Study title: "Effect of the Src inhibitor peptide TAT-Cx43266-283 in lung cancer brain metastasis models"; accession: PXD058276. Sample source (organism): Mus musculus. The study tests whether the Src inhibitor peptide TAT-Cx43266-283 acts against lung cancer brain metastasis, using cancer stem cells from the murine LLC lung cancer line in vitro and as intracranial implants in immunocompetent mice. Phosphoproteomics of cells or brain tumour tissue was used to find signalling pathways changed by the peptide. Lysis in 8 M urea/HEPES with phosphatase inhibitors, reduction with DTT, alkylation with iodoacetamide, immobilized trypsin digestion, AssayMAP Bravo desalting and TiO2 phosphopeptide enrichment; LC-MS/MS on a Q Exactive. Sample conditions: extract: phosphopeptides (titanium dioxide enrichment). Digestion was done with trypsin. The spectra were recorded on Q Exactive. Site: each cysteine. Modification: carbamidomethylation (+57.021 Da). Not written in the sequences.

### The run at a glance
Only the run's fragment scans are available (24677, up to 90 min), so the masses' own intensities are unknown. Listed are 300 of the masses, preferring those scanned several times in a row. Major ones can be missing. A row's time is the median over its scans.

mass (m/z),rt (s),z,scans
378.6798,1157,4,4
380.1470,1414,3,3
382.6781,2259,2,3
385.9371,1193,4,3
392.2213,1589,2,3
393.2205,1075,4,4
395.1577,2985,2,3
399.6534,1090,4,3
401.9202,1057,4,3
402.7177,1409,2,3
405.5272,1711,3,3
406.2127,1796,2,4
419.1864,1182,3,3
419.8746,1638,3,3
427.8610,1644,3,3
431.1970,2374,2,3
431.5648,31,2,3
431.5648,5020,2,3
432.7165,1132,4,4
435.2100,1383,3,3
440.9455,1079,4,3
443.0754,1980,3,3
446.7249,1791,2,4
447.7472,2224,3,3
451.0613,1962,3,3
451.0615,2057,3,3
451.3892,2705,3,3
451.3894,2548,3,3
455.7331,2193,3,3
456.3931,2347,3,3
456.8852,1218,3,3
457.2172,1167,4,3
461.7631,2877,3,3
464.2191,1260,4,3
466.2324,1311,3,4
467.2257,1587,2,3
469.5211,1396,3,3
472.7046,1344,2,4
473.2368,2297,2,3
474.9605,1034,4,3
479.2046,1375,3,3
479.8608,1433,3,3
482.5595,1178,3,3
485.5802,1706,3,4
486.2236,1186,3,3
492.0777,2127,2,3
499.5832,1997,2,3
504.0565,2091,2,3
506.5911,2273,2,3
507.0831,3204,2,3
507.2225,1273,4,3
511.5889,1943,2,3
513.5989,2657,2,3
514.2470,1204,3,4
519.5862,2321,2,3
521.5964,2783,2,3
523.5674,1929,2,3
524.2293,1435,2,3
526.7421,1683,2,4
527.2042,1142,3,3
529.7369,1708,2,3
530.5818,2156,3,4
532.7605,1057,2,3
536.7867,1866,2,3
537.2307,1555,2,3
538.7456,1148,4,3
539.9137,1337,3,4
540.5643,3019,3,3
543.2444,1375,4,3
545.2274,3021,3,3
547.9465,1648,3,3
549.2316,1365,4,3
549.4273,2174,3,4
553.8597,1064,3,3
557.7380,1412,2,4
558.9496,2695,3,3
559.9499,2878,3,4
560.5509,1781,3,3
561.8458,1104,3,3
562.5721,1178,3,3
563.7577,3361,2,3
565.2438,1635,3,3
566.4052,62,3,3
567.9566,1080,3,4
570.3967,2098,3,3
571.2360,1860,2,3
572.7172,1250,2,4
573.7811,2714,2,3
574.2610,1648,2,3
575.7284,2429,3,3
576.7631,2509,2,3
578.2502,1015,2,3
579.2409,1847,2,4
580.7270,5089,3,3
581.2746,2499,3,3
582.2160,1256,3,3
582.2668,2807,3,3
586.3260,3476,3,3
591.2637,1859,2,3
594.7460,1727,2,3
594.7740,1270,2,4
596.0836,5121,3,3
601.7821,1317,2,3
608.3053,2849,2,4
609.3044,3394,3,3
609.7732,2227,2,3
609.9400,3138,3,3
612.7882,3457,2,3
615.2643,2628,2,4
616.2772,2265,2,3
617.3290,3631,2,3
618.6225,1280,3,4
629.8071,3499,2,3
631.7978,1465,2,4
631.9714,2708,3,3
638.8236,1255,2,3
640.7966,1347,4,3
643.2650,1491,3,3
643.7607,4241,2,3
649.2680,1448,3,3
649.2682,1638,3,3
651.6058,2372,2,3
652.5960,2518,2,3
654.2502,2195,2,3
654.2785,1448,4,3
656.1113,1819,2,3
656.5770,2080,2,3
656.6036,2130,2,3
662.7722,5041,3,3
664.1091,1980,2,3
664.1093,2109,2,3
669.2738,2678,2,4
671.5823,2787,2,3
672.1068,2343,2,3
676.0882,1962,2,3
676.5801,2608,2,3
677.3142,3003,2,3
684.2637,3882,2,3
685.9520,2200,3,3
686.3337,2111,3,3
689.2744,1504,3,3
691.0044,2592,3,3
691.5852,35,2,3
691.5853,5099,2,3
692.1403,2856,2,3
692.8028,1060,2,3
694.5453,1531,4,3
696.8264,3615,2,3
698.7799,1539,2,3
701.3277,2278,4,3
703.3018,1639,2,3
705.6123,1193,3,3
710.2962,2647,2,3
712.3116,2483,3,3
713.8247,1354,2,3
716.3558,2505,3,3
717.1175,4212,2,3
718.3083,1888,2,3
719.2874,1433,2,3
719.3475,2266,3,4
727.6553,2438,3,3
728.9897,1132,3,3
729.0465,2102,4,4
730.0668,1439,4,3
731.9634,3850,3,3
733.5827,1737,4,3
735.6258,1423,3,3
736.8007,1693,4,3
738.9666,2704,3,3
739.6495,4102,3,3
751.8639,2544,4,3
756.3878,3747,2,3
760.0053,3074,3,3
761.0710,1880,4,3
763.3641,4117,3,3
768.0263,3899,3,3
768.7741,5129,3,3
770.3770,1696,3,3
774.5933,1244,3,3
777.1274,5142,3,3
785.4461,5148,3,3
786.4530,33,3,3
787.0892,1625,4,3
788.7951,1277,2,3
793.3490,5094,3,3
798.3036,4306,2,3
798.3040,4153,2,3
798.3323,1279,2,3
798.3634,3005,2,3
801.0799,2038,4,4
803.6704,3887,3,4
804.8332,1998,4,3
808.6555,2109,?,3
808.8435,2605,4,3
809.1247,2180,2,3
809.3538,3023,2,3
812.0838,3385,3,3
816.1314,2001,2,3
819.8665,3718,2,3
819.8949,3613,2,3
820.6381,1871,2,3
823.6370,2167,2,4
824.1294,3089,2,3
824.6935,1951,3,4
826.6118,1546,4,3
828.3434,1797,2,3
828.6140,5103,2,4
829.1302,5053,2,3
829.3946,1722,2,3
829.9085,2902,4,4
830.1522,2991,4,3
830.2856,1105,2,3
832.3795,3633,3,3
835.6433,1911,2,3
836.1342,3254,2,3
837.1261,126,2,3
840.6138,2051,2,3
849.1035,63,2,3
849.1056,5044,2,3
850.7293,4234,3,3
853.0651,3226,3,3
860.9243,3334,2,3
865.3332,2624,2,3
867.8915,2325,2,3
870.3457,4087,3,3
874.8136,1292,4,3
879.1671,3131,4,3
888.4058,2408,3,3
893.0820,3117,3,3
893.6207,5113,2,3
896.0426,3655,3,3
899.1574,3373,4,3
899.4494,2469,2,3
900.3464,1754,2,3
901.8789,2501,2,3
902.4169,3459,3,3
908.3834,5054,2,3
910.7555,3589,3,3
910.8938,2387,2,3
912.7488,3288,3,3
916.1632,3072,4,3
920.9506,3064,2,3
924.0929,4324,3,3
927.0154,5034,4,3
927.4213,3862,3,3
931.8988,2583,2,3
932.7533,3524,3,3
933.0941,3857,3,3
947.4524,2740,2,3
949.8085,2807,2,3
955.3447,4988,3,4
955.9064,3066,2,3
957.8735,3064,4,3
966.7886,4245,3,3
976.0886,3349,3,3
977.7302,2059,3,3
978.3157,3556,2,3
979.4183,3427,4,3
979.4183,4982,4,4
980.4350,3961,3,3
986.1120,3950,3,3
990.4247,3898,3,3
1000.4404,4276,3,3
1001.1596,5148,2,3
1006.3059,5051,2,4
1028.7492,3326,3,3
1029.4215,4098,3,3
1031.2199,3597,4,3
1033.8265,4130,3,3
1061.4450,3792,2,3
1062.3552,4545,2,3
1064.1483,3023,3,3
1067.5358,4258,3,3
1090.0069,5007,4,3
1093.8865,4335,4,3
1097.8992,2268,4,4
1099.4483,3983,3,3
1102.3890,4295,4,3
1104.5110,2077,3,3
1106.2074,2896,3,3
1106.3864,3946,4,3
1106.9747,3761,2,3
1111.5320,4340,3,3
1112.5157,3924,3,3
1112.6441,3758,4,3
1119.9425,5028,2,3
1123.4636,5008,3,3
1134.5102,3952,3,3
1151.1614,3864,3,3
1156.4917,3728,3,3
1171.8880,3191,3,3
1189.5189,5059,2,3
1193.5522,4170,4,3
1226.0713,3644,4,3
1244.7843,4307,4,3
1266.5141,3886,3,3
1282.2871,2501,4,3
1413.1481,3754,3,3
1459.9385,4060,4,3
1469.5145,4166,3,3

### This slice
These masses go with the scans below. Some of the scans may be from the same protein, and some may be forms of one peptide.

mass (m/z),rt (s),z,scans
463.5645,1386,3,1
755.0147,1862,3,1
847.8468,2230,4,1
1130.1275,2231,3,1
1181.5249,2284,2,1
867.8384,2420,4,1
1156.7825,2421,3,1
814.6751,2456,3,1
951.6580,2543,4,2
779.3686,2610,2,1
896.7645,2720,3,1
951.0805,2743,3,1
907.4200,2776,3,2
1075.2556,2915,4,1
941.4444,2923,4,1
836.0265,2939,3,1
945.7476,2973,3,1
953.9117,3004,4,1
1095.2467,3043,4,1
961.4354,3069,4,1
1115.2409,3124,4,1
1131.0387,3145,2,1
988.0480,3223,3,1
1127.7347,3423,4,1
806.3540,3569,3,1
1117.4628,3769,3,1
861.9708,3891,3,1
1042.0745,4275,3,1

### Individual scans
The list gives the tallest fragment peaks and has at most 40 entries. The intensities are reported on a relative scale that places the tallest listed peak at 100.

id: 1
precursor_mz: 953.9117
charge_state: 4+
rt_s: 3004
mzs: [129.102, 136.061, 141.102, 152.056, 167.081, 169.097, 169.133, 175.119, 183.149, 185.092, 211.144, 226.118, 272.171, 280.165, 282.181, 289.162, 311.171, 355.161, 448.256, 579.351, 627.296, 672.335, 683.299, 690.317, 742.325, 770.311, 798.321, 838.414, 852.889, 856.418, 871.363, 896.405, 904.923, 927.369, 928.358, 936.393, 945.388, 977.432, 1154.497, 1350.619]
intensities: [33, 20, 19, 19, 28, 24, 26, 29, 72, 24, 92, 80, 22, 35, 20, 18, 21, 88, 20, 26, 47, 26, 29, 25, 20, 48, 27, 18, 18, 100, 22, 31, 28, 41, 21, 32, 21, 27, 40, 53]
Fragment assignments:
129.10 y_1-H2O
311.17 internal PVN
355.16 internal PQE
683.30 y_6
690.32 b_6-H3PO4
798.32 y_7
852.89 y_15²⁺
927.37 y_8
928.36 b_8-H2O
977.43 b_9-H3PO4
1154.50 y_10
1350.62 y_12
Candidates:
1. RYVS(+79.97)SDGTEKEEVTMQGMPQEPVNIEDGDNYSK (45%)
2. RYVSS(+79.97)DGTEKEEVTMQGMPQEPVNIEDGDNYSK (45%)
The doubt is over which residue is modified.
Source protein: Ankyrin-2 (Ank2, Q8C8R3)

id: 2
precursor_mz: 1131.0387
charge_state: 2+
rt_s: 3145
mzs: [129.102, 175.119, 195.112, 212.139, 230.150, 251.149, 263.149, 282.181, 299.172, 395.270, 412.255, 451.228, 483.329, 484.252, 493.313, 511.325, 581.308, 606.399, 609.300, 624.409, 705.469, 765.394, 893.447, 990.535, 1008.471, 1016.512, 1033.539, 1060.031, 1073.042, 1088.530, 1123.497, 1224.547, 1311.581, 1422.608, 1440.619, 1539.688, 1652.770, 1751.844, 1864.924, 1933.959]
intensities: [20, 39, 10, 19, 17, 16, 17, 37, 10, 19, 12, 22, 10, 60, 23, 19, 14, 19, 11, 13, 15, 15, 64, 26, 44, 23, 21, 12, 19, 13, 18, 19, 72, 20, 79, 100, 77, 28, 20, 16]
Fragment assignments:
175.12 y_1
212.14 b_2-H2O
230.15 b_2
299.17 b_3-H3PO4
412.26 b_4-H3PO4
451.23 y_3
511.33 b_5-H3PO4
581.31 a_5
609.30 b_5
624.41 b_6-H3PO4
765.39 y_6
893.45 y_7
1008.47 y_8
1123.50 y_9
1224.55 y_10
1311.58 y_11
1422.61 y_12-H2O
1440.62 y_12
1539.69 y_13
1652.77 y_14
1751.84 y_15
1864.92 y_16
1933.96 y_17-H3PO4
Candidates:
1. KTS(+79.97)LVIVESTDDQSQVFER (95%)
Source protein: Ankyrin-2 (Ank2, Q8C8R3)

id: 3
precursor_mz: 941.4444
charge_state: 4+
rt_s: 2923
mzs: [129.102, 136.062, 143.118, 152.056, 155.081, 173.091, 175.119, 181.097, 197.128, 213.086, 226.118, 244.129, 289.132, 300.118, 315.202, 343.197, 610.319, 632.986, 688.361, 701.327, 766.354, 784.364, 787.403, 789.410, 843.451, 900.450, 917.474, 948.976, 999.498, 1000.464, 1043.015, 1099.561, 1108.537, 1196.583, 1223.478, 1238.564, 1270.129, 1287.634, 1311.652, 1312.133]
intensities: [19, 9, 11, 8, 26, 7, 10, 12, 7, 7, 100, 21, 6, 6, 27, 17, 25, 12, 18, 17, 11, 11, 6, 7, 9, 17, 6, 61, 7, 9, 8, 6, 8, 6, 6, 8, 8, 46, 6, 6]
Fragment assignments:
155.08 b_2-H2O
173.09 b_2
175.12 y_1
197.13 internal VP
213.09 internal PD
226.12 b_3-H2O
244.13 b_3
289.13 internal CK
300.12 internal PDS
315.20 a_4
343.20 b_4
610.32 internal PPEGTK
632.99 y_17³⁺
688.36 y_6
701.33 internal PDSLCK
787.40 y_14²⁺
789.41 y_7
900.45 y_16²⁺
917.47 y_8
948.98 y_17²⁺
999.50 y_18²⁺
1043.02 y_19²⁺
1099.56 y_20²⁺
1238.56 b_23²⁺
1270.13 y_23²⁺
1287.63 y_11
Candidates:
1. ATAVPDSLCKT(+79.97)PEDISTPPEGTKPCLQTPVTSER (65%)
2. ATAVPDS(+79.97)LCKTPEDISTPPEGTKPCLQTPVTSER (25%)
The doubt is over which residue is modified.
Source protein: Ankyrin-2 (Ank2, Q8C8R3)

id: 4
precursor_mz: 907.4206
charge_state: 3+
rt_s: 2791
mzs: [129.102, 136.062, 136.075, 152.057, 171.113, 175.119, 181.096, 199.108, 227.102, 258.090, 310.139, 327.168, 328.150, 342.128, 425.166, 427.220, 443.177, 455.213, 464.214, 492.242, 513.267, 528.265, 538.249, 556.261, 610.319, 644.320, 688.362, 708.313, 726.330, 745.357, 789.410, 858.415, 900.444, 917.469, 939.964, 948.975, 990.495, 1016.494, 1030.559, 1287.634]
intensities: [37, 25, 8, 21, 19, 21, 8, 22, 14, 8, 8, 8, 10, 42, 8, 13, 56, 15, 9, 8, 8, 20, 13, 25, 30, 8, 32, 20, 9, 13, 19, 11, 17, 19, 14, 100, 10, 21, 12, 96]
Fragment assignments:
171.11 a_2
175.12 y_1
181.10 b_2-H2O
199.11 b_2
227.10 internal PE
258.09 internal PC
310.14 b_3-H2O
327.17 internal QTP
328.15 b_3
342.13 internal PED
425.17 b_4-H2O
443.18 b_4
455.21 internal PEDI
492.24 y_4
513.27 internal PEGTK
528.27 a_5
538.25 b_5-H2O
556.26 b_5
610.32 internal PPEGTK
644.32 y_11²⁺
688.36 y_6
708.31 b_13-H2O²⁺
726.33 b_7-H3PO4
789.41 y_7
900.44 y_16²⁺
917.47 y_8
939.96 y_17-H2O²⁺
948.98 y_17²⁺
990.50 y_18-H3PO4²⁺
1016.49 b_19-H3PO4²⁺
1030.56 y_9
1287.63 y_11
Candidates:
1. TPEDIST(+79.97)PPEGTKPCLQTPVTSER (95%)
Source protein: Ankyrin-2 (Ank2, Q8C8R3)

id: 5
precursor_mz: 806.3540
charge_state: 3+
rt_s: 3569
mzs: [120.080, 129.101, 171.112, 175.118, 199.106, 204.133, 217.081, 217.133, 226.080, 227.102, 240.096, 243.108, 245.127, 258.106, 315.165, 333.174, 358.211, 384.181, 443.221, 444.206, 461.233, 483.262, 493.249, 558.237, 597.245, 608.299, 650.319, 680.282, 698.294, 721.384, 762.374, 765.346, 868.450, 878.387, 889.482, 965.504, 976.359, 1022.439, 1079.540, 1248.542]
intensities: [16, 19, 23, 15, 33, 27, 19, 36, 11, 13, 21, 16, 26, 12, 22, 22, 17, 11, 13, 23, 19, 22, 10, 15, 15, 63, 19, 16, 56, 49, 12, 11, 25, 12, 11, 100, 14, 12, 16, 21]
Fragment assignments:
120.08 immonium F
129.10 y_1-H2O
171.11 a_2
199.11 b_2
204.13 y_2
217.08 internal SE
217.13 internal PF-CO
240.10 internal EQ-H2O
243.11 internal QN
245.13 internal PF
258.11 internal EQ
315.17 y_3-H2O
333.17 y_3
358.21 internal PFL
443.22 y_4-H2O
444.21 y_4-NH3
461.23 y_4
558.24 b_5
597.25 b_6-H2O
608.30 y_5
698.29 b_7-H3PO4
721.38 y_6
762.37 internal PFLFQE
868.45 y_7
965.50 y_8
976.36 b_9-H2O
1079.54 y_9
Candidates:
1. TPTEEGT(+79.97)PTSEQNPFLFQEGK (70%)
2. TPTEEGTPTS(+79.97)EQNPFLFQEGK (15%)
3. TPT(+79.97)EEGTPTSEQNPFLFQEGK (5%)
The doubt is over which residue is modified.
Source protein: Ankyrin-2 (Ank2, Q8C8R3)

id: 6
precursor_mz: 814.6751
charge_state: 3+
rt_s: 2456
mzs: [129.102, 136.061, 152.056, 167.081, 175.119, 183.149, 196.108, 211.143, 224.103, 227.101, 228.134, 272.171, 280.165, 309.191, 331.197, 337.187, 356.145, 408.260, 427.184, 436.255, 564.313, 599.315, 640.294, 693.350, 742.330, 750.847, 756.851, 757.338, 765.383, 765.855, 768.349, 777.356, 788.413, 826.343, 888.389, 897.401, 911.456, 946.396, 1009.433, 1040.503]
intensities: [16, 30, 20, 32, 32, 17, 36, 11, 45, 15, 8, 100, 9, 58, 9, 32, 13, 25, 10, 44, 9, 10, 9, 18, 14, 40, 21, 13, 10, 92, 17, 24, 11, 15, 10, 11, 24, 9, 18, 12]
Fragment assignments:
175.12 y_1
183.15 internal PI-CO
211.14 internal PI
224.10 b_3-H3PO4
227.10 internal EP
228.13 internal VQ
272.17 y_2
337.19 b_4-H3PO4
356.15 internal EPE
427.18 internal PEEA
436.26 b_5-H3PO4
564.31 b_6-H3PO4
693.35 b_7-H3PO4
777.36 y_14-H3PO4²⁺
826.34 y_14²⁺
888.39 b_8
911.46 y_8-H3PO4
1009.43 y_8
1040.50 y_9-H3PO4
Candidates:
1. GS(+79.97)PIVQEPEEASEPKEESS(+79.97)PR (80%)
2. GS(+79.97)PIVQEPEEASEPKEES(+79.97)SPR (20%)
The doubt is over which residue is modified.
Source protein: Ankyrin-2 (Ank2, Q8C8R3)

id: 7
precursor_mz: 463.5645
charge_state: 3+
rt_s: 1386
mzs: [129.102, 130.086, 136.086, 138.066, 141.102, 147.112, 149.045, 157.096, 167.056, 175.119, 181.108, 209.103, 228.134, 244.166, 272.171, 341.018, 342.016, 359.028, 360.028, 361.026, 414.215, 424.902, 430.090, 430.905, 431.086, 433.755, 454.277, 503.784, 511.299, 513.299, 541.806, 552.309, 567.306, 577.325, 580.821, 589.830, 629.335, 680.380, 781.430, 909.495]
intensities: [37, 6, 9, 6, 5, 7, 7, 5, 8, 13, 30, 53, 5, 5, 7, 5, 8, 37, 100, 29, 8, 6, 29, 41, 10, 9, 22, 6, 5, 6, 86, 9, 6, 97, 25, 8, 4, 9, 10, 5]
Fragment assignments:
129.10 internal GV-CO
157.10 internal GV
175.12 y_1
181.11 a_2
209.10 b_2
228.13 internal VQ
430.91 precursor-H3PO4³⁺
454.28 y_4-H3PO4
513.30 y_9-H3PO4²⁺
541.81 y_10-H3PO4²⁺
577.33 y_11-H3PO4²⁺
Candidates:
1. HAGVQTSRPIS(+79.97)R (75%)
2. HAGVQTS(+79.97)RPISR (10%)
3. another sequence or form (15%)
The doubt is over which residue is modified.
Source protein: Cerebellar degeneration-related protein 2-like (Cdr2l, A2A6T1)

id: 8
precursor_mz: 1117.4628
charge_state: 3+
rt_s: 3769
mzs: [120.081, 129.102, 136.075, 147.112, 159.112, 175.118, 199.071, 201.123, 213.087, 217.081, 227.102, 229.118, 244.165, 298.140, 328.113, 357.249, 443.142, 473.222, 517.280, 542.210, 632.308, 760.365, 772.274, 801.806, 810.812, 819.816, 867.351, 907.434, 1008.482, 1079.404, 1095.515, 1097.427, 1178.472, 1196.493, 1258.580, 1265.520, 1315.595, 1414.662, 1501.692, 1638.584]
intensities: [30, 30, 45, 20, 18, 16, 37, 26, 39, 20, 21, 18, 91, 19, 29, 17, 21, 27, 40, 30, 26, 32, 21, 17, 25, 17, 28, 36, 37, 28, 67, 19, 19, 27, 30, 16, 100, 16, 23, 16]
Fragment assignments:
120.08 immonium F
129.10 y_1-H2O
136.08 immonium Y
147.11 y_1
199.07 b_2-H2O
201.12 internal IS
217.08 b_2
229.12 internal DI
244.17 y_2
328.11 b_3-H2O
357.25 y_3
517.28 y_4
632.31 y_5
760.37 y_6
772.27 b_7
819.82 b_15-H3PO4²⁺
907.43 y_7
1008.48 y_8
1079.40 b_10-H2O
1095.52 y_9
1097.43 b_10
1178.47 b_11-H2O
1196.49 b_11
1258.58 y_10
1265.52 b_12-H3PO4
1315.60 y_11
1414.66 y_12
1501.69 y_13
Candidates:
1. ESESSDHPPMVS(+79.97)EEDISVGYSTFQDCLPK (95%)
Source protein: Ankyrin-2 (Ank2, Q8C8R3)

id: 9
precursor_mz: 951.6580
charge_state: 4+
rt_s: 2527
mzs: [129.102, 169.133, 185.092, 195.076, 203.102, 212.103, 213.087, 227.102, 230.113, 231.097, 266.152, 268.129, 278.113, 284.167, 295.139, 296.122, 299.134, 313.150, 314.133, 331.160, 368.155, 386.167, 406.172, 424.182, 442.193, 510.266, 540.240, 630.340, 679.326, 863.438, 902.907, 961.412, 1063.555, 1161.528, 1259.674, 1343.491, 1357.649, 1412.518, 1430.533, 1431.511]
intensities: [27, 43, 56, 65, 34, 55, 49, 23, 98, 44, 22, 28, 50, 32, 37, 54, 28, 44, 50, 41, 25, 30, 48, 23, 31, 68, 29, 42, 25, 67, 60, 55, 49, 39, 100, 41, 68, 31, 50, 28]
Fragment assignments:
129.10 y_1-H2O
185.09 internal SP
203.10 a_2
212.10 internal TQ-H2O
213.09 b_2-H2O
227.10 internal PE
230.11 internal TQ
231.10 b_2
299.13 internal PSN
313.15 internal TTQ-H2O
314.13 b_3-H2O
331.16 internal TTQ
386.17 internal SPSN
442.19 b_4-H2O
510.27 y_4
630.34 y_12-H3PO4²⁺
679.33 y_12²⁺
863.44 y_8-H3PO4
961.41 y_8
1063.56 y_10-H3PO4
1161.53 y_10
1259.67 y_12-H3PO4
1357.65 y_12
Candidates:
1. ETTQPETCDGHGCETVSPSNSATPVSLGVQS(+79.97)PEHK (60%)
2. another sequence or form (40%)
Source protein: Ankyrin-2 (Ank2, Q8C8R3), if the peptide is right

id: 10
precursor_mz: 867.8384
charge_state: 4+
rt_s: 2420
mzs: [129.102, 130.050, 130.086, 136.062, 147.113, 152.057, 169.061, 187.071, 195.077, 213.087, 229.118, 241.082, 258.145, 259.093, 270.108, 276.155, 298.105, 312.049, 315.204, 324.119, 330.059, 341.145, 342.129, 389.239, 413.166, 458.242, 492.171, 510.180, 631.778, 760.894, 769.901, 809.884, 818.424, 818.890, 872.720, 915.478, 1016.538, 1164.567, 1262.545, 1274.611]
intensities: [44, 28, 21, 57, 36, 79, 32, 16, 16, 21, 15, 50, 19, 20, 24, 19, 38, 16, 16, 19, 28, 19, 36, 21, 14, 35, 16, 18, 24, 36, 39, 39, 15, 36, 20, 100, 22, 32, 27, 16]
Fragment assignments:
129.10 y_1-H2O
130.09 y_1-NH3
147.11 y_1
169.06 b_2-H2O
187.07 b_2
258.15 y_2-H2O
276.16 y_2
298.11 b_3-H2O
341.15 internal PNE
389.24 y_3
458.24 y_8²⁺
818.42 y_7
915.48 y_8
1274.61 y_11
Candidates:
1. EGEET(+79.97)EGS(+79.97)EEEDRENDKAEETPNESVLEK (80%)
2. another sequence or form (20%)
Source protein: Nuclear autoantigenic sperm protein (Nasp, Q99MD9), if the peptide is right

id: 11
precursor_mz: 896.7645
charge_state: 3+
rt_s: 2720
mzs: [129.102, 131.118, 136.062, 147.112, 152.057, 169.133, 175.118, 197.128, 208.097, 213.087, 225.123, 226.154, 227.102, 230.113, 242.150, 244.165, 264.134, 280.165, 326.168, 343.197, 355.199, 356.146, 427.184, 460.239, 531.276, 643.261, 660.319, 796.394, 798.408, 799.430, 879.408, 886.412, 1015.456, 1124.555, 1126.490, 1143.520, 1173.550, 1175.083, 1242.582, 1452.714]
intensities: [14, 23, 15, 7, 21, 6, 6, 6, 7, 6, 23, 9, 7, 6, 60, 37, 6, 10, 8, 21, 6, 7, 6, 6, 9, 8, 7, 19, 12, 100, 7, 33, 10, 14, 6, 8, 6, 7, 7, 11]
Fragment assignments:
129.10 y_1-H2O
147.11 y_1
169.13 internal PV-CO
197.13 internal PV
225.12 b_2-NH3
226.15 y_2-H2O
227.10 internal EP
230.11 internal QT
242.15 b_2
244.17 y_2
326.17 b_3-NH3
343.20 b_3
355.20 y_3-H2O
356.15 internal EPE
427.18 internal PEEA
460.24 y_4
531.28 y_5
643.26 internal PEEASE
660.32 y_6
886.41 y_8
1015.46 y_9
1124.56 y_21-H3PO4²⁺
1126.49 y_10-NH3
1143.52 y_10
1173.55 y_21²⁺
1175.08 y_22-H3PO4²⁺
1242.58 y_11
1452.71 y_13
Candidates:
1. LQTPVTSERGS(+79.97)PIVQEPEEASEPK (95%)
Source protein: Ankyrin-2 (Ank2, Q8C8R3)

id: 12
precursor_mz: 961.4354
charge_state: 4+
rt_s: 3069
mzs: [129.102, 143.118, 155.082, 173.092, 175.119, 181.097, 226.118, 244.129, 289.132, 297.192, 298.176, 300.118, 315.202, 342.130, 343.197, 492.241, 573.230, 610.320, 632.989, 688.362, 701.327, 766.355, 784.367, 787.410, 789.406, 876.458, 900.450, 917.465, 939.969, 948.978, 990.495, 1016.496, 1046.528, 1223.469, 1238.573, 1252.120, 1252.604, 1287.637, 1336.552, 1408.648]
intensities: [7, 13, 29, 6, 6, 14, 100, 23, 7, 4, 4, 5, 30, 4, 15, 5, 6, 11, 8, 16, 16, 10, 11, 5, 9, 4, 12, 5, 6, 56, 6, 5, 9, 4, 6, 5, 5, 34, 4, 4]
Fragment assignments:
155.08 b_2-H2O
173.09 b_2
175.12 y_1
226.12 b_3-H2O
244.13 b_3
289.13 internal CK
298.18 internal TPV
300.12 internal PDS
315.20 a_4
342.13 internal PED
343.20 b_4
492.24 y_4
573.23 internal PDSLC
610.32 internal PPEGTK
632.99 y_17³⁺
688.36 y_6
701.33 internal PDSLCK
787.41 y_14²⁺
789.41 y_7
900.45 y_16²⁺
917.47 y_8
939.97 y_17-H2O²⁺
948.98 y_17²⁺
990.50 y_18-H3PO4²⁺
1287.64 y_11
Candidates:
1. ATAVPDSLCKT(+79.97)PEDIST(+79.97)PPEGTKPCLQTPVTSER (40%)
2. ATAVPDS(+79.97)LCKTPEDIST(+79.97)PPEGTKPCLQTPVTSER (25%)
3. ATAVPDSLCKTPEDIS(+79.97)T(+79.97)PPEGTKPCLQTPVTSER (10%)
4. another sequence or form (25%)
The doubt is over which residue is modified.
Source protein: Ankyrin-2 (Ank2, Q8C8R3), if the peptide is right

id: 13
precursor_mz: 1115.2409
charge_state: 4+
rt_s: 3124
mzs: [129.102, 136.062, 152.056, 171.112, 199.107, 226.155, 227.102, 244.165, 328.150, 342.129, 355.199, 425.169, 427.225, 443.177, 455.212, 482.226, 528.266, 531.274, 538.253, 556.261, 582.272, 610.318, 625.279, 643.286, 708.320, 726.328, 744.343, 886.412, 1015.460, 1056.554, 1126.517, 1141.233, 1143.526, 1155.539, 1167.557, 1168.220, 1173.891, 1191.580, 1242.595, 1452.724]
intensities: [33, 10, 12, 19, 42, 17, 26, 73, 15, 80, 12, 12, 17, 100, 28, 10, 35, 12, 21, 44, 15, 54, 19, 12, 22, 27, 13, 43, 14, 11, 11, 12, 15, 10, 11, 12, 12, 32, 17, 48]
Fragment assignments:
129.10 y_1-H2O
171.11 a_2
199.11 b_2
226.16 y_2-H2O
227.10 internal PE
244.17 y_2
328.15 b_3
342.13 internal PED
355.20 y_3-H2O
425.17 b_4-H2O
443.18 b_4
455.21 internal PEDI
482.23 internal PPEGT
528.27 a_5
531.27 y_5
538.25 b_5-H2O
556.26 b_5
610.32 internal PPEGTK
625.28 b_6-H2O
643.29 b_6
726.33 b_7-H2O
744.34 b_7
886.41 y_8
1015.46 y_9
1143.53 y_10
1242.60 y_11
1452.72 y_13
Candidates:
1. TPEDISTPPEGTKPCLQT(+79.97)PVTS(+79.97)ERGS(+79.97)PIVQEPEEASEPK (30%)
2. TPEDISTPPEGT(+79.97)KPCLQT(+79.97)PVTSERGS(+79.97)PIVQEPEEASEPK (15%)
3. TPEDISTPPEGTKPCLQT(+79.97)PVT(+79.97)SERGS(+79.97)PIVQEPEEASEPK (15%)
4. TPEDISTPPEGT(+79.97)KPCLQTPVTS(+79.97)ERGS(+79.97)PIVQEPEEASEPK (5%)
5. another sequence or form (35%)
The doubt is over which residue is modified.
Source protein: Ankyrin-2 (Ank2, Q8C8R3), if the peptide is right

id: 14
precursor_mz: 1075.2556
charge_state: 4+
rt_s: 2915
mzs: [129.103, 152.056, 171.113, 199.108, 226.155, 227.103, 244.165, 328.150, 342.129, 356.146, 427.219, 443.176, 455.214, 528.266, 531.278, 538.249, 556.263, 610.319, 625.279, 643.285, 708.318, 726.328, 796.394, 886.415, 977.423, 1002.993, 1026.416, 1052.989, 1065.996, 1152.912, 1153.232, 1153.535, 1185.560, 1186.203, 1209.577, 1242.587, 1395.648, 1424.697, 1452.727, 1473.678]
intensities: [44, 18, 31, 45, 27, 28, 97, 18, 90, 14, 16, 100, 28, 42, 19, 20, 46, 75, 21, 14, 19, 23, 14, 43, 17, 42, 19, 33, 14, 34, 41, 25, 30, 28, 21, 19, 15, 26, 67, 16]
Fragment assignments:
129.10 y_1-H2O
171.11 a_2
199.11 b_2
226.16 y_2-H2O
227.10 internal PE
244.17 y_2
328.15 b_3
342.13 internal PED
356.15 internal EPE
443.18 b_4
455.21 internal PEDI
528.27 a_5
531.28 y_5
538.25 b_5-H2O
556.26 b_5
610.32 internal PPEGTK
625.28 b_6-H2O
726.33 b_7-H2O
886.42 y_8
1185.56 y_32³⁺
1242.59 y_11
1452.73 y_13
Candidates:
1. TPEDISTPPEGTKPCLQTPVTSERGS(+79.97)PIVQEPEEASEPK (40%)
2. TPEDISTPPEGTKPCLQT(+79.97)PVTSERGSPIVQEPEEASEPK (25%)
3. TPEDISTPPEGTKPCLQTPVTS(+79.97)ERGSPIVQEPEEASEPK (10%)
4. another sequence or form (25%)
The doubt is over which residue is modified.
Source protein: Ankyrin-2 (Ank2, Q8C8R3), if the peptide is right

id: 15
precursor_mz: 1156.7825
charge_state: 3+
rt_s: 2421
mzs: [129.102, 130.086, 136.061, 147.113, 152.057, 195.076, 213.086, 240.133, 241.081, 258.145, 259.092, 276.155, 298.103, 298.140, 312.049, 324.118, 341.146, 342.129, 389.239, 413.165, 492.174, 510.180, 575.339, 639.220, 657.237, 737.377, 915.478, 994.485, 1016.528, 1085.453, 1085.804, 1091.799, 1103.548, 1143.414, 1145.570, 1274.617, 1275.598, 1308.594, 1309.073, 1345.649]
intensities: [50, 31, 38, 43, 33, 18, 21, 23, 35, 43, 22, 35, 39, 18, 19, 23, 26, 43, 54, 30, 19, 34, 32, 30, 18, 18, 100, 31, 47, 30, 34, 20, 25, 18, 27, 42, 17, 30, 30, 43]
Fragment assignments:
129.10 y_1-H2O
130.09 y_1-NH3
147.11 y_1
241.08 internal EE-H2O
258.15 y_2-H2O
259.09 internal EE
276.16 y_2
298.10 b_3-H2O
341.15 internal PNE
389.24 y_3
575.34 y_5
657.24 b_6-H3PO4
737.38 y_13²⁺
915.48 y_8
994.49 y_17²⁺
1016.53 y_9
1145.57 y_10
1274.62 y_11
1308.59 y_23-H3PO4²⁺
1345.65 y_12
Candidates:
1. EGEET(+79.97)EGS(+79.97)EEEDRENDKAEETPNESVLEK (90%)
Source protein: Nuclear autoantigenic sperm protein (Nasp, Q99MD9)

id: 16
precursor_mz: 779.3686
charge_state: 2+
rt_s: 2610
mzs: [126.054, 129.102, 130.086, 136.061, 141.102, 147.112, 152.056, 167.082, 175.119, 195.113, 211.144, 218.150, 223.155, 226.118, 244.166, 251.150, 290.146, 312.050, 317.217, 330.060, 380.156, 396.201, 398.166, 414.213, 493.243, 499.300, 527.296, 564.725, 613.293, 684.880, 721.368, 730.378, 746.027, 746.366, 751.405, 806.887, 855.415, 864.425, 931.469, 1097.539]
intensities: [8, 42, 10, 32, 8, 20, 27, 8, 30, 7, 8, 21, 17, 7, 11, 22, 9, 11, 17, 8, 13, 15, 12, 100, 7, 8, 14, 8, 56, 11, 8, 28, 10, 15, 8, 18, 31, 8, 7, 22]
Fragment assignments:
129.10 y_1-H2O
130.09 y_1-NH3
147.11 y_1
218.15 y_2
317.22 y_3
564.73 b_10²⁺
730.38 precursor-H3PO4²⁺
Candidates:
1. KSCS(+79.97)DTALNAIVAK (45%)
2. KSCSDT(+79.97)ALNAIVAK (20%)
3. KS(+79.97)CSDTALNAIVAK (20%)
The doubt is over which residue is modified.
Source protein: Cerebellar degeneration-related protein 2-like (Cdr2l, A2A6T1)

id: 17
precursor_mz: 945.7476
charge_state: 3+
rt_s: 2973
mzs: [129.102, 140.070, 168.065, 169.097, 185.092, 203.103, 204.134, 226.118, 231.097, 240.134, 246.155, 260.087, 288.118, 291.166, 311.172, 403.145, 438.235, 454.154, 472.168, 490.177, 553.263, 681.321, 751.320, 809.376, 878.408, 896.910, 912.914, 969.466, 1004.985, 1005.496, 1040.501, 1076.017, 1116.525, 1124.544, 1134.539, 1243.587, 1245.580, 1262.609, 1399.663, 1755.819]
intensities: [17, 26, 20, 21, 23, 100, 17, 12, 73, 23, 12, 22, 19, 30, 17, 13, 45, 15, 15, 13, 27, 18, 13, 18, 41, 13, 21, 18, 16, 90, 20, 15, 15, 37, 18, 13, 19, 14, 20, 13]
Fragment assignments:
129.10 y_1-H2O
169.10 internal PA
185.09 internal SP
203.10 a_2
204.13 y_2
226.12 internal PQ
231.10 b_2
240.13 internal PAA
260.09 internal GDS
288.12 b_3
291.17 y_3
311.17 internal PAAA
403.15 b_4
438.24 y_4
472.17 b_5-H2O
490.18 b_5
553.26 y_5
681.32 y_6
751.32 internal PQMHQE
809.38 y_7
878.41 y_15²⁺
912.91 y_16-H3PO4²⁺
969.47 y_17-H3PO4²⁺
1004.99 y_18-H3PO4²⁺
1005.50 y_9
1040.50 y_19-H3PO4²⁺
1076.02 y_20-H3PO4²⁺
1116.53 y_10-H2O
1124.54 y_21-H3PO4²⁺
1134.54 y_10
1245.58 y_11-NH3
1262.61 y_11
1399.66 y_12
1755.82 y_15
Candidates:
1. TEGDSPAAALS(+79.97)PQMHQEPVQQDFSGK (99%)
Source protein: Ankyrin-2 (Ank2, Q8C8R3)

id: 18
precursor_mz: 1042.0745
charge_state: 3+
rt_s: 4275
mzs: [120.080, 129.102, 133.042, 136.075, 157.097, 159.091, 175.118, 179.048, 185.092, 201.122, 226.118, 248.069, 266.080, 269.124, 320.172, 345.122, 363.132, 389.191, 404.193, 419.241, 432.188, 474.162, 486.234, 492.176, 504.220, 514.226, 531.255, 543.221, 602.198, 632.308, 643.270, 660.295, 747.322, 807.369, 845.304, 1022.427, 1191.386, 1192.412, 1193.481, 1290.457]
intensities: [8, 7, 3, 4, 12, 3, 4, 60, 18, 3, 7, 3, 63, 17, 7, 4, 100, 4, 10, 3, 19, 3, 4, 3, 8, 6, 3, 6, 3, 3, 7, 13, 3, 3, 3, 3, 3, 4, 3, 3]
Fragment assignments:
120.08 immonium F
129.10 internal GV-CO
133.04 immonium C(cam)
136.08 immonium Y
157.10 internal GV
159.09 immonium W
179.05 y_1
185.09 internal PS
248.07 y_2-H2O
266.08 y_2
269.12 internal PGN
320.17 b_2
345.12 y_3-H2O
363.13 y_3
389.19 b_3-H3PO4
432.19 internal PGNY
474.16 y_4-H2O
492.18 y_4
504.22 b_4-H3PO4
531.26 internal PGNYV
602.20 b_4
660.30 internal PGNYVE
747.32 b_6-H3PO4
845.30 b_6
1022.43 y_9
1191.39 b_9
1290.46 b_10
Candidates:
1. RYS(+79.97)DGWCEGVSSEGTGFFPGNYVEPSC (90%)
Source protein: ABI gene family member 3 (Abi3, Q8BYZ1)

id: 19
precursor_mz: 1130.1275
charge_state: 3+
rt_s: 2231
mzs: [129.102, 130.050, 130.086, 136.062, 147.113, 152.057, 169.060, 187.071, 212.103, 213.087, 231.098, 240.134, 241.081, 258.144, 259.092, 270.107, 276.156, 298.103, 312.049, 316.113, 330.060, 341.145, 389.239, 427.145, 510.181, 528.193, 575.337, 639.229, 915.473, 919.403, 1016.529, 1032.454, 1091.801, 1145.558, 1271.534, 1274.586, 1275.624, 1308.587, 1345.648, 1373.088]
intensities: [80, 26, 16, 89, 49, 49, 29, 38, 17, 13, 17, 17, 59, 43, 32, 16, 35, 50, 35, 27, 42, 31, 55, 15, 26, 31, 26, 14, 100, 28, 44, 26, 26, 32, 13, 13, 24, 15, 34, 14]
Against scan 15, this peptide measures about 79.97 Da lighter. Shared peaks include that scan's y_1, y_2, y_3, y_5, y_8, y_9, y_10 and y_12.
Fragment assignments:
129.10 y_1-H2O
130.09 y_1-NH3
147.11 y_1
169.06 b_2-H2O
187.07 b_2
212.10 internal PN
213.09 internal ET-H2O
231.10 internal ET
241.08 internal EE-H2O
258.14 y_2-H2O
259.09 internal EE
276.16 y_2
298.10 b_3-H2O
316.11 b_3
341.15 internal PNE
389.24 y_3
427.15 b_4-H2O
528.19 b_5-H2O
575.34 y_5
915.47 y_8
1016.53 y_9
1145.56 y_10
1308.59 y_23-H3PO4²⁺
1345.65 y_12
1373.09 y_24-H3PO4²⁺
Candidates:
1. EGEETEGS(+79.97)EEEDRENDKAEETPNESVLEK (90%)
Source protein: Nuclear autoantigenic sperm protein (Nasp, Q99MD9)

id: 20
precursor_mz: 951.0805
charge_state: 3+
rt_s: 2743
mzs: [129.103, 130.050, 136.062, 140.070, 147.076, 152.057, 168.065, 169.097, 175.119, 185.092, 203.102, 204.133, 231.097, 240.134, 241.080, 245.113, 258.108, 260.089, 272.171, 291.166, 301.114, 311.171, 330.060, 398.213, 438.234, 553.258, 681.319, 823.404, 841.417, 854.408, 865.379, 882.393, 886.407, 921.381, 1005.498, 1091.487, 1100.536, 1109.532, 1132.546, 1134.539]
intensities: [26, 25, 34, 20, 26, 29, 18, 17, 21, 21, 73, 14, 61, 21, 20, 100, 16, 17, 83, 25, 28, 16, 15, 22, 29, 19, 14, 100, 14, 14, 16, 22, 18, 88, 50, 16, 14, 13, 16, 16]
Relative to scan 17, the neutral mass is about 16.00 Da heavier. Shared peaks include that scan's b_2, y_2, y_3, y_4, y_5, y_6, y_9 and y_10. Moved by the same mass, divided by the ion's charge: scan 17's y_15²⁺ to 886.41.
Fragment assignments:
129.10 y_1-H2O
203.10 a_2
204.13 y_2
231.10 b_2
240.13 internal PAA
260.09 internal GDS
291.17 y_3
311.17 internal PAAA
438.23 y_4
553.26 y_5
681.32 y_6
854.41 y_15-CH4SO²⁺
886.41 y_15²⁺
1005.50 y_9
1132.55 y_21-H3PO4²⁺
1134.54 y_10
Candidates:
1. TEGDSPAAALS(+79.97)PQM(+15.99)HQEPVQQDFSGK (75%)
2. TEGDS(+79.97)PAAALSPQM(+15.99)HQEPVQQDFSGK (15%)
The doubt is over which residue is modified.
Source protein: Ankyrin-2 (Ank2, Q8C8R3)

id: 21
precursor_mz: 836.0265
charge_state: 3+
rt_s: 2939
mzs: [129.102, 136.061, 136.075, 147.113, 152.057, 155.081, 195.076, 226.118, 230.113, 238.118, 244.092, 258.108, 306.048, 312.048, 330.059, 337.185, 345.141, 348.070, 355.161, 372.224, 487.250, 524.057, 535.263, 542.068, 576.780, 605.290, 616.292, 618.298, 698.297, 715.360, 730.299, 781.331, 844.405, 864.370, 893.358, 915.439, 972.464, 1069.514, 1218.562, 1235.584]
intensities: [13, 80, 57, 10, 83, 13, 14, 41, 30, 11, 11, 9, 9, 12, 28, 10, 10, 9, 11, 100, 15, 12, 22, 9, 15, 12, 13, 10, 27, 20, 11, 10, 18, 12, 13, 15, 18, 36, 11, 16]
Fragment assignments:
129.10 y_1-H2O
136.08 immonium Y
147.11 y_1
155.08 internal PG
226.12 internal PQ
230.11 b_2
244.09 internal QD
258.11 internal QE
345.14 b_3
355.16 internal PGAE
372.22 y_3
487.25 y_4
535.26 y_10²⁺
576.78 y_11-H3PO4²⁺
616.29 y_5
715.36 y_6
730.30 b_6
844.41 y_7
893.36 b_7
915.44 y_8
972.46 y_9
1069.51 y_10
Candidates:
1. TQDQQEYYVTT(+79.97)PGAEVEDPQK (90%)
2. TQDQQEYYVT(+79.97)TPGAEVEDPQK (5%)
The doubt is over which residue is modified.
Source protein: Ankyrin-2 (Ank2, Q8C8R3)

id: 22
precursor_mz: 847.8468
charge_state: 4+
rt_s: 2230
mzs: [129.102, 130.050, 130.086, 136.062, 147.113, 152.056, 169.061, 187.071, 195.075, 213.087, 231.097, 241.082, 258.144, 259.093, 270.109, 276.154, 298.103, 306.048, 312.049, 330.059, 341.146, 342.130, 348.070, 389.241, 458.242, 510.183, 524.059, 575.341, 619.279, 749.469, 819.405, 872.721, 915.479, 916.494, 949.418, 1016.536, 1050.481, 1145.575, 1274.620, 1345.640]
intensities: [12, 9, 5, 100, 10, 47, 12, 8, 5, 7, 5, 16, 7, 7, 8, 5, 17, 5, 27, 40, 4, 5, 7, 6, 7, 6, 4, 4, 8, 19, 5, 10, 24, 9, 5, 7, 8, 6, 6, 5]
Same neutral mass as scan 19, at another charge and at about the same time. The peaks in common include that scan's y_1, y_2, y_3, y_5, y_8, y_9, y_10 and y_12.
Fragment assignments:
129.10 y_1-H2O
130.09 y_1-NH3
147.11 y_1
169.06 b_2-H2O
187.07 b_2
258.14 y_2-H2O
276.15 y_2
298.10 b_3-H2O
341.15 internal PNE
389.24 y_3
458.24 y_8²⁺
575.34 y_5
915.48 y_8
1016.54 y_9
1145.58 y_10
1274.62 y_11
1345.64 y_12
Candidates:
1. EGEETEGS(+79.97)EEEDRENDKAEETPNESVLEK (60%)
2. EGEET(+79.97)EGSEEEDRENDKAEETPNESVLEK (30%)
The doubt is over which residue is modified.
Source protein: Nuclear autoantigenic sperm protein (Nasp, Q99MD9)

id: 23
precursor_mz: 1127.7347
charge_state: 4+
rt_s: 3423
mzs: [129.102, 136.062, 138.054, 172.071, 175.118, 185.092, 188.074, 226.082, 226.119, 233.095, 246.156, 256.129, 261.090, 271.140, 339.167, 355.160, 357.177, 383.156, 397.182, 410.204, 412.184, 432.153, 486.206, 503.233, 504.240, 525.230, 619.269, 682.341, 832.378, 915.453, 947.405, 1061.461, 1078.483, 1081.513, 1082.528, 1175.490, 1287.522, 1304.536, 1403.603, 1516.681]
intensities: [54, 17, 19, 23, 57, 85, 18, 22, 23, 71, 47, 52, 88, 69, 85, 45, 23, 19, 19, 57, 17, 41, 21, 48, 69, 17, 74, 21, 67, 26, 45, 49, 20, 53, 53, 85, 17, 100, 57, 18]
Fragment assignments:
172.07 internal NG
175.12 y_1
233.10 a_2
246.16 y_2
261.09 b_2
271.14 internal NGV
432.15 b_4
504.24 y_4
619.27 y_5
832.38 y_7
947.41 y_8
1175.49 y_10
1304.54 y_11
1403.60 y_12
1516.68 y_13
Candidates:
1. MENGVLGNALEGVHVEEEEGEKT(+79.97)EDESLVENNDNVDEEAR (45%)
2. MENGVLGNALEGVHVEEEEGEKTEDES(+79.97)LVENNDNVDEEAR (40%)
The doubt is over which residue is modified.
Source protein: Nuclear autoantigenic sperm protein (Nasp, Q99MD9)

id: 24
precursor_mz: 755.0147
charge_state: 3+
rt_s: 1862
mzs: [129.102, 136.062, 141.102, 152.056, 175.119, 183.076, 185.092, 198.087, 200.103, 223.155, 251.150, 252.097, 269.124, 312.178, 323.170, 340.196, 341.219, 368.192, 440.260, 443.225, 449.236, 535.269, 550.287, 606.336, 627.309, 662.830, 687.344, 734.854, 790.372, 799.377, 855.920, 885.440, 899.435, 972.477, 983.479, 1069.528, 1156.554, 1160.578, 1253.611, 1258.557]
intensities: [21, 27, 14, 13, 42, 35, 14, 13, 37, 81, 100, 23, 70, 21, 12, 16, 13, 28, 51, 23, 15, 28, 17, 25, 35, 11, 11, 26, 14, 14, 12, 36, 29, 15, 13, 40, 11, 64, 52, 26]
Fragment assignments:
175.12 y_1
183.08 b_2-NH3
185.09 internal PS
200.10 b_2
269.12 b_3-H3PO4
312.18 y_2
368.19 b_4-H3PO4
443.23 y_7²⁺
449.24 y_3
535.27 y_9²⁺
550.29 y_4
627.31 y_11²⁺
662.83 y_12²⁺
687.34 y_5
734.85 y_14²⁺
790.37 y_15-H2O²⁺
799.38 y_15²⁺
855.92 y_16²⁺
885.44 y_7
899.44 y_17²⁺
972.48 y_8
983.48 y_19-H3PO4²⁺
1069.53 y_9
1156.55 y_10
1253.61 y_11
Candidates:
1. AQS(+79.97)VSLEGSAPSPSPTHTHHR (98%)
Source protein: RAS guanyl-releasing protein 2 (Rasgrp2, Q9QUG9)

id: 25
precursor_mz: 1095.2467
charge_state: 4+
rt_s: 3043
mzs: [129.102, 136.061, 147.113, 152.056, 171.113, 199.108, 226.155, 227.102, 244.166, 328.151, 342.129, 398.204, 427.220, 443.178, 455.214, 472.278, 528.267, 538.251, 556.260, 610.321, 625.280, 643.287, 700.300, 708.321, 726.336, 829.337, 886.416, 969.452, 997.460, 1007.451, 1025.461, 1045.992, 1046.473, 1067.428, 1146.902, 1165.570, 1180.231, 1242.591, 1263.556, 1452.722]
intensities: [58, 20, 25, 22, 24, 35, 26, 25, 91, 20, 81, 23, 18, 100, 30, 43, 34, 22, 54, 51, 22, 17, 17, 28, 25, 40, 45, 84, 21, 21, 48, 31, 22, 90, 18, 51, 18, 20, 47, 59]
Fragment assignments:
129.10 y_1-H2O
147.11 y_1
171.11 a_2
199.11 b_2
226.16 y_2-H2O
244.17 y_2
328.15 b_3
342.13 internal PED
443.18 b_4
455.21 internal PEDI
528.27 a_5
538.25 b_5-H2O
556.26 b_5
610.32 internal PPEGTK
625.28 b_6-H2O
643.29 b_6
726.34 b_7-H2O
886.42 y_8
1242.59 y_11
1452.72 y_13
Candidates:
1. TPEDISTPPEGTKPCLQT(+79.97)PVTSERGS(+79.97)PIVQEPEEASEPK (35%)
2. TPEDIST(+79.97)PPEGTKPCLQTPVTSERGS(+79.97)PIVQEPEEASEPK (10%)
3. TPEDISTPPEGTKPCLQTPVTS(+79.97)ERGS(+79.97)PIVQEPEEASEPK (10%)
4. TPEDISTPPEGTKPCLQT(+79.97)PVTS(+79.97)ERGSPIVQEPEEASEPK (5%)
5. another sequence or form (40%)
The doubt is over which residue is modified.
Source protein: Ankyrin-2 (Ank2, Q8C8R3), if the peptide is right

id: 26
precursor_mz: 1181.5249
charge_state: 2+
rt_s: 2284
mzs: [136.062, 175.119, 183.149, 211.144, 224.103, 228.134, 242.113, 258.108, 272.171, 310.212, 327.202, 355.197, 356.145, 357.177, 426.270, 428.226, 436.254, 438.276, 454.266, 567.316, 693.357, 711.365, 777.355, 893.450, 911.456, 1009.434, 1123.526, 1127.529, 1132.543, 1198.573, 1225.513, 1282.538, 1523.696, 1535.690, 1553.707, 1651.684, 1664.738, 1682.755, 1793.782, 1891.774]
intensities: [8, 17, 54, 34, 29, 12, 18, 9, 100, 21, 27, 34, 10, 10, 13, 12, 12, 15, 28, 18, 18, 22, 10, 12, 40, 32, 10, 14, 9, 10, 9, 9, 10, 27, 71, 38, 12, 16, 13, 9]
Fragment assignments:
175.12 y_1
183.15 internal PI-CO
211.14 internal PI
224.10 b_3-H2O
228.13 internal VQ
242.11 b_3
258.11 internal QE
272.17 y_2
310.21 internal PIV
327.20 a_4
355.20 b_4
356.15 internal EPE
357.18 internal VQE
426.27 a_5
428.23 y_4-H3PO4
436.25 b_5-H2O
454.27 b_5
567.32 internal PIVQE
693.36 b_7-H2O
711.37 b_7
777.36 y_14-H3PO4²⁺
911.46 y_8-H3PO4
1009.43 y_8
1127.53 y_10-H3PO4
1132.54 precursor-H3PO4²⁺
1198.57 y_11-H3PO4
1225.51 y_10
1553.71 y_14-H3PO4
1651.68 y_14
1682.76 y_15-H3PO4
Candidates:
1. GSPIVQEPEEASEPKEESS(+79.97)PR (95%)
2. GSPIVQEPEEASEPKEES(+79.97)SPR (5%)
The doubt is over which residue is modified.
Source protein: Ankyrin-2 (Ank2, Q8C8R3)

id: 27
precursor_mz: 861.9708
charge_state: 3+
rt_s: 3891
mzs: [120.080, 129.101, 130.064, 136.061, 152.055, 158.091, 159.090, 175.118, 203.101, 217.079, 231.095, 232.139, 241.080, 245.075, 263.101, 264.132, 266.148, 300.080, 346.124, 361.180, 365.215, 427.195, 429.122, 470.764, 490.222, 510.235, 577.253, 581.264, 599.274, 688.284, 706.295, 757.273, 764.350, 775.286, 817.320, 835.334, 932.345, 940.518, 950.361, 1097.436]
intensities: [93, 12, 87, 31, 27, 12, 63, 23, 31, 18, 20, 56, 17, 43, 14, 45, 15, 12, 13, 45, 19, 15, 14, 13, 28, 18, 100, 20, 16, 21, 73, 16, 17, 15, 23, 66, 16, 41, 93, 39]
Fragment assignments:
120.08 immonium F
158.09 y_1-NH3
159.09 immonium W
175.12 y_1
203.10 a_2
217.08 internal ES
231.10 b_2
232.14 y_2
245.08 internal ED
263.10 internal FD
346.12 b_3
361.18 y_3
490.22 y_4
577.25 y_5
688.28 y_6-H2O
706.30 y_6
757.27 b_7-H2O
775.29 b_7
817.32 y_7-H2O
835.33 y_7
932.35 y_8-H2O
950.36 y_8
1097.44 y_9
Candidates:
1. TEDGGWEWS(+79.97)DDEFDEESEEGR (99%)
Source protein: Serine/threonine-protein kinase OSR1 (Oxsr1, Q6P9R2)

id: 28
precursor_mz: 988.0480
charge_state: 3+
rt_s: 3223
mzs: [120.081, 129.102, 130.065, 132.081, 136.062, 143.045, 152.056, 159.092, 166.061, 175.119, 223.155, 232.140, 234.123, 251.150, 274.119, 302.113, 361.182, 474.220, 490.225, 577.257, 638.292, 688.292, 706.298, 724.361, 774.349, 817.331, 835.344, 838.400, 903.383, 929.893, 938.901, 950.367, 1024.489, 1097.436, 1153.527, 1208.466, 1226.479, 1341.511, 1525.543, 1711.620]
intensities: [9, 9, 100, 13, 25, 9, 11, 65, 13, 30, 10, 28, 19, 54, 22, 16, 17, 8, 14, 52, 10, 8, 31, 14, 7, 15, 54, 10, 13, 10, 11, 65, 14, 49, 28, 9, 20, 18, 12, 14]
Relative to scan 27, the neutral mass is about 378.23 Da heavier. The peaks in common include that scan's y_2, y_3, y_4, y_5, y_6, y_7, y_8 and y_9. Shifted by that mass: scan 27's b_3 to 724.36 (b_6 here), b_7 to 1153.53 (b_10 here).
Fragment assignments:
120.08 immonium F
159.09 immonium W
175.12 y_1
223.16 a_2
232.14 y_2
251.15 b_2
361.18 y_3
474.22 internal KTED
490.23 y_4
577.26 y_5
688.29 y_6-H2O
706.30 y_6
724.36 b_6
817.33 y_7-H2O
835.34 y_7
838.40 b_8
950.37 y_8
1024.49 b_9
1097.44 y_9
1153.53 b_10
1208.47 y_10-H2O
1226.48 y_10
1341.51 y_11
1525.54 y_13-H3PO4
1711.62 y_14-H3PO4
Candidates:
1. LHKTEDGGWEWS(+79.97)DDEFDEESEEGR (99%)
Source protein: Serine/threonine-protein kinase OSR1 (Oxsr1, Q6P9R2)

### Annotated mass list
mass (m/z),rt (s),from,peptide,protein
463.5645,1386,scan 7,HAGVQTSRPIS(+79.97)R (site uncertain),Cdr2l
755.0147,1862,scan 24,AQS(+79.97)VSLEGSAPSPSPTHTHHR,Rasgrp2
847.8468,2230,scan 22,EGEETEGS(+79.97)EEEDRENDKAEETPNESVLEK (site uncertain),Nasp
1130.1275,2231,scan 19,EGEETEGS(+79.97)EEEDRENDKAEETPNESVLEK,Nasp
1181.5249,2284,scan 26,GSPIVQEPEEASEPKEESS(+79.97)PR (site uncertain),Ank2
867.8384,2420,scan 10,EGEET(+79.97)EGS(+79.97)EEEDRENDKAEETPNESVLEK (uncertain),"Nasp, if the peptide is right"
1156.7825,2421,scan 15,EGEET(+79.97)EGS(+79.97)EEEDRENDKAEETPNESVLEK,Nasp
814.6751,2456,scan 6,GS(+79.97)PIVQEPEEASEPKEESS(+79.97)PR (site uncertain),Ank2
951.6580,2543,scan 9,ETTQPETCDGHGCETVSPSNSATPVSLGVQS(+79.97)PEHK (uncertain),"Ank2, if the peptide is right"
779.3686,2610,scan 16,KSCS(+79.97)DTALNAIVAK (site uncertain),Cdr2l
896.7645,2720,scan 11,LQTPVTSERGS(+79.97)PIVQEPEEASEPK,Ank2
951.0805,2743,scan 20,TEGDSPAAALS(+79.97)PQM(+15.99)HQEPVQQDFSGK (site uncertain),Ank2
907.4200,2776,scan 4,TPEDIST(+79.97)PPEGTKPCLQTPVTSER,Ank2
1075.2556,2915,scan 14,TPEDISTPPEGTKPCLQTPVTSERGS(+79.97)PIVQEPEEASEPK (only a guess),"Ank2, if the peptide is right"
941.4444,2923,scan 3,ATAVPDSLCKT(+79.97)PEDISTPPEGTKPCLQTPVTSER (site uncertain),Ank2
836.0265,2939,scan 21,TQDQQEYYVTT(+79.97)PGAEVEDPQK (site uncertain),Ank2
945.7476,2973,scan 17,TEGDSPAAALS(+79.97)PQMHQEPVQQDFSGK,Ank2
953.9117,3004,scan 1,RYVS(+79.97)SDGTEKEEVTMQGMPQEPVNIEDGDNYSK (site uncertain),Ank2
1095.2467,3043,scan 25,TPEDISTPPEGTKPCLQT(+79.97)PVTSERGS(+79.97)PIVQEPEEASEPK (only a guess),"Ank2, if the peptide is right"
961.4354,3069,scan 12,ATAVPDSLCKT(+79.97)PEDIST(+79.97)PPEGTKPCLQTPVTSER (only a guess),"Ank2, if the peptide is right"
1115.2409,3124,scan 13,TPEDISTPPEGTKPCLQT(+79.97)PVTS(+79.97)ERGS(+79.97)PIVQEPEEASEPK (only a guess),"Ank2, if the peptide is right"
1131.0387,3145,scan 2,KTS(+79.97)LVIVESTDDQSQVFER,Ank2
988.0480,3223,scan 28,LHKTEDGGWEWS(+79.97)DDEFDEESEEGR,Oxsr1
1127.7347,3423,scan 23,MENGVLGNALEGVHVEEEEGEKT(+79.97)EDESLVENNDNVDEEAR (site uncertain),Nasp
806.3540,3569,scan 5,TPTEEGT(+79.97)PTSEQNPFLFQEGK (site uncertain),Ank2
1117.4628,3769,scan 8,ESESSDHPPMVS(+79.97)EEDISVGYSTFQDCLPK,Ank2
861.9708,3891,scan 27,TEDGGWEWS(+79.97)DDEFDEESEEGR,Oxsr1
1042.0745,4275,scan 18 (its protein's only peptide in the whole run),RYS(+79.97)DGWCEGVSSEGTGFFPGNYVEPSC,Abi3 (rests on one peptide)

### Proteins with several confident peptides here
- Scans 1, 2, 3, 4, 5, 6, 8, 11, 17, 20, 21 and 26: 10 peptides of Ankyrin-2 (Ank2, Q8C8R3). These scans cover residues 3044-3064, 3653-3802 and 3847-3879 of its 3898 residues. Scans 9, 12, 13, 14 and 25 may belong here too.
- Scans 7 and 16: 2 peptides of Cerebellar degeneration-related protein 2-like (Cdr2l, A2A6T1). These scans cover residues 315-328 and 383-394 of its 465 residues.
- Scans 15, 19, 22 and 23: 2 peptides of Nuclear autoantigenic sperm protein (Nasp, Q99MD9). These scans cover residues 101-140 and 459-487 of its 773 residues. Scan 10 may belong here too.
- Scans 27 and 28: 2 peptides of Serine/threonine-protein kinase OSR1 (Oxsr1, Q6P9R2). These scans cover residues 328-351 of its 527 residues.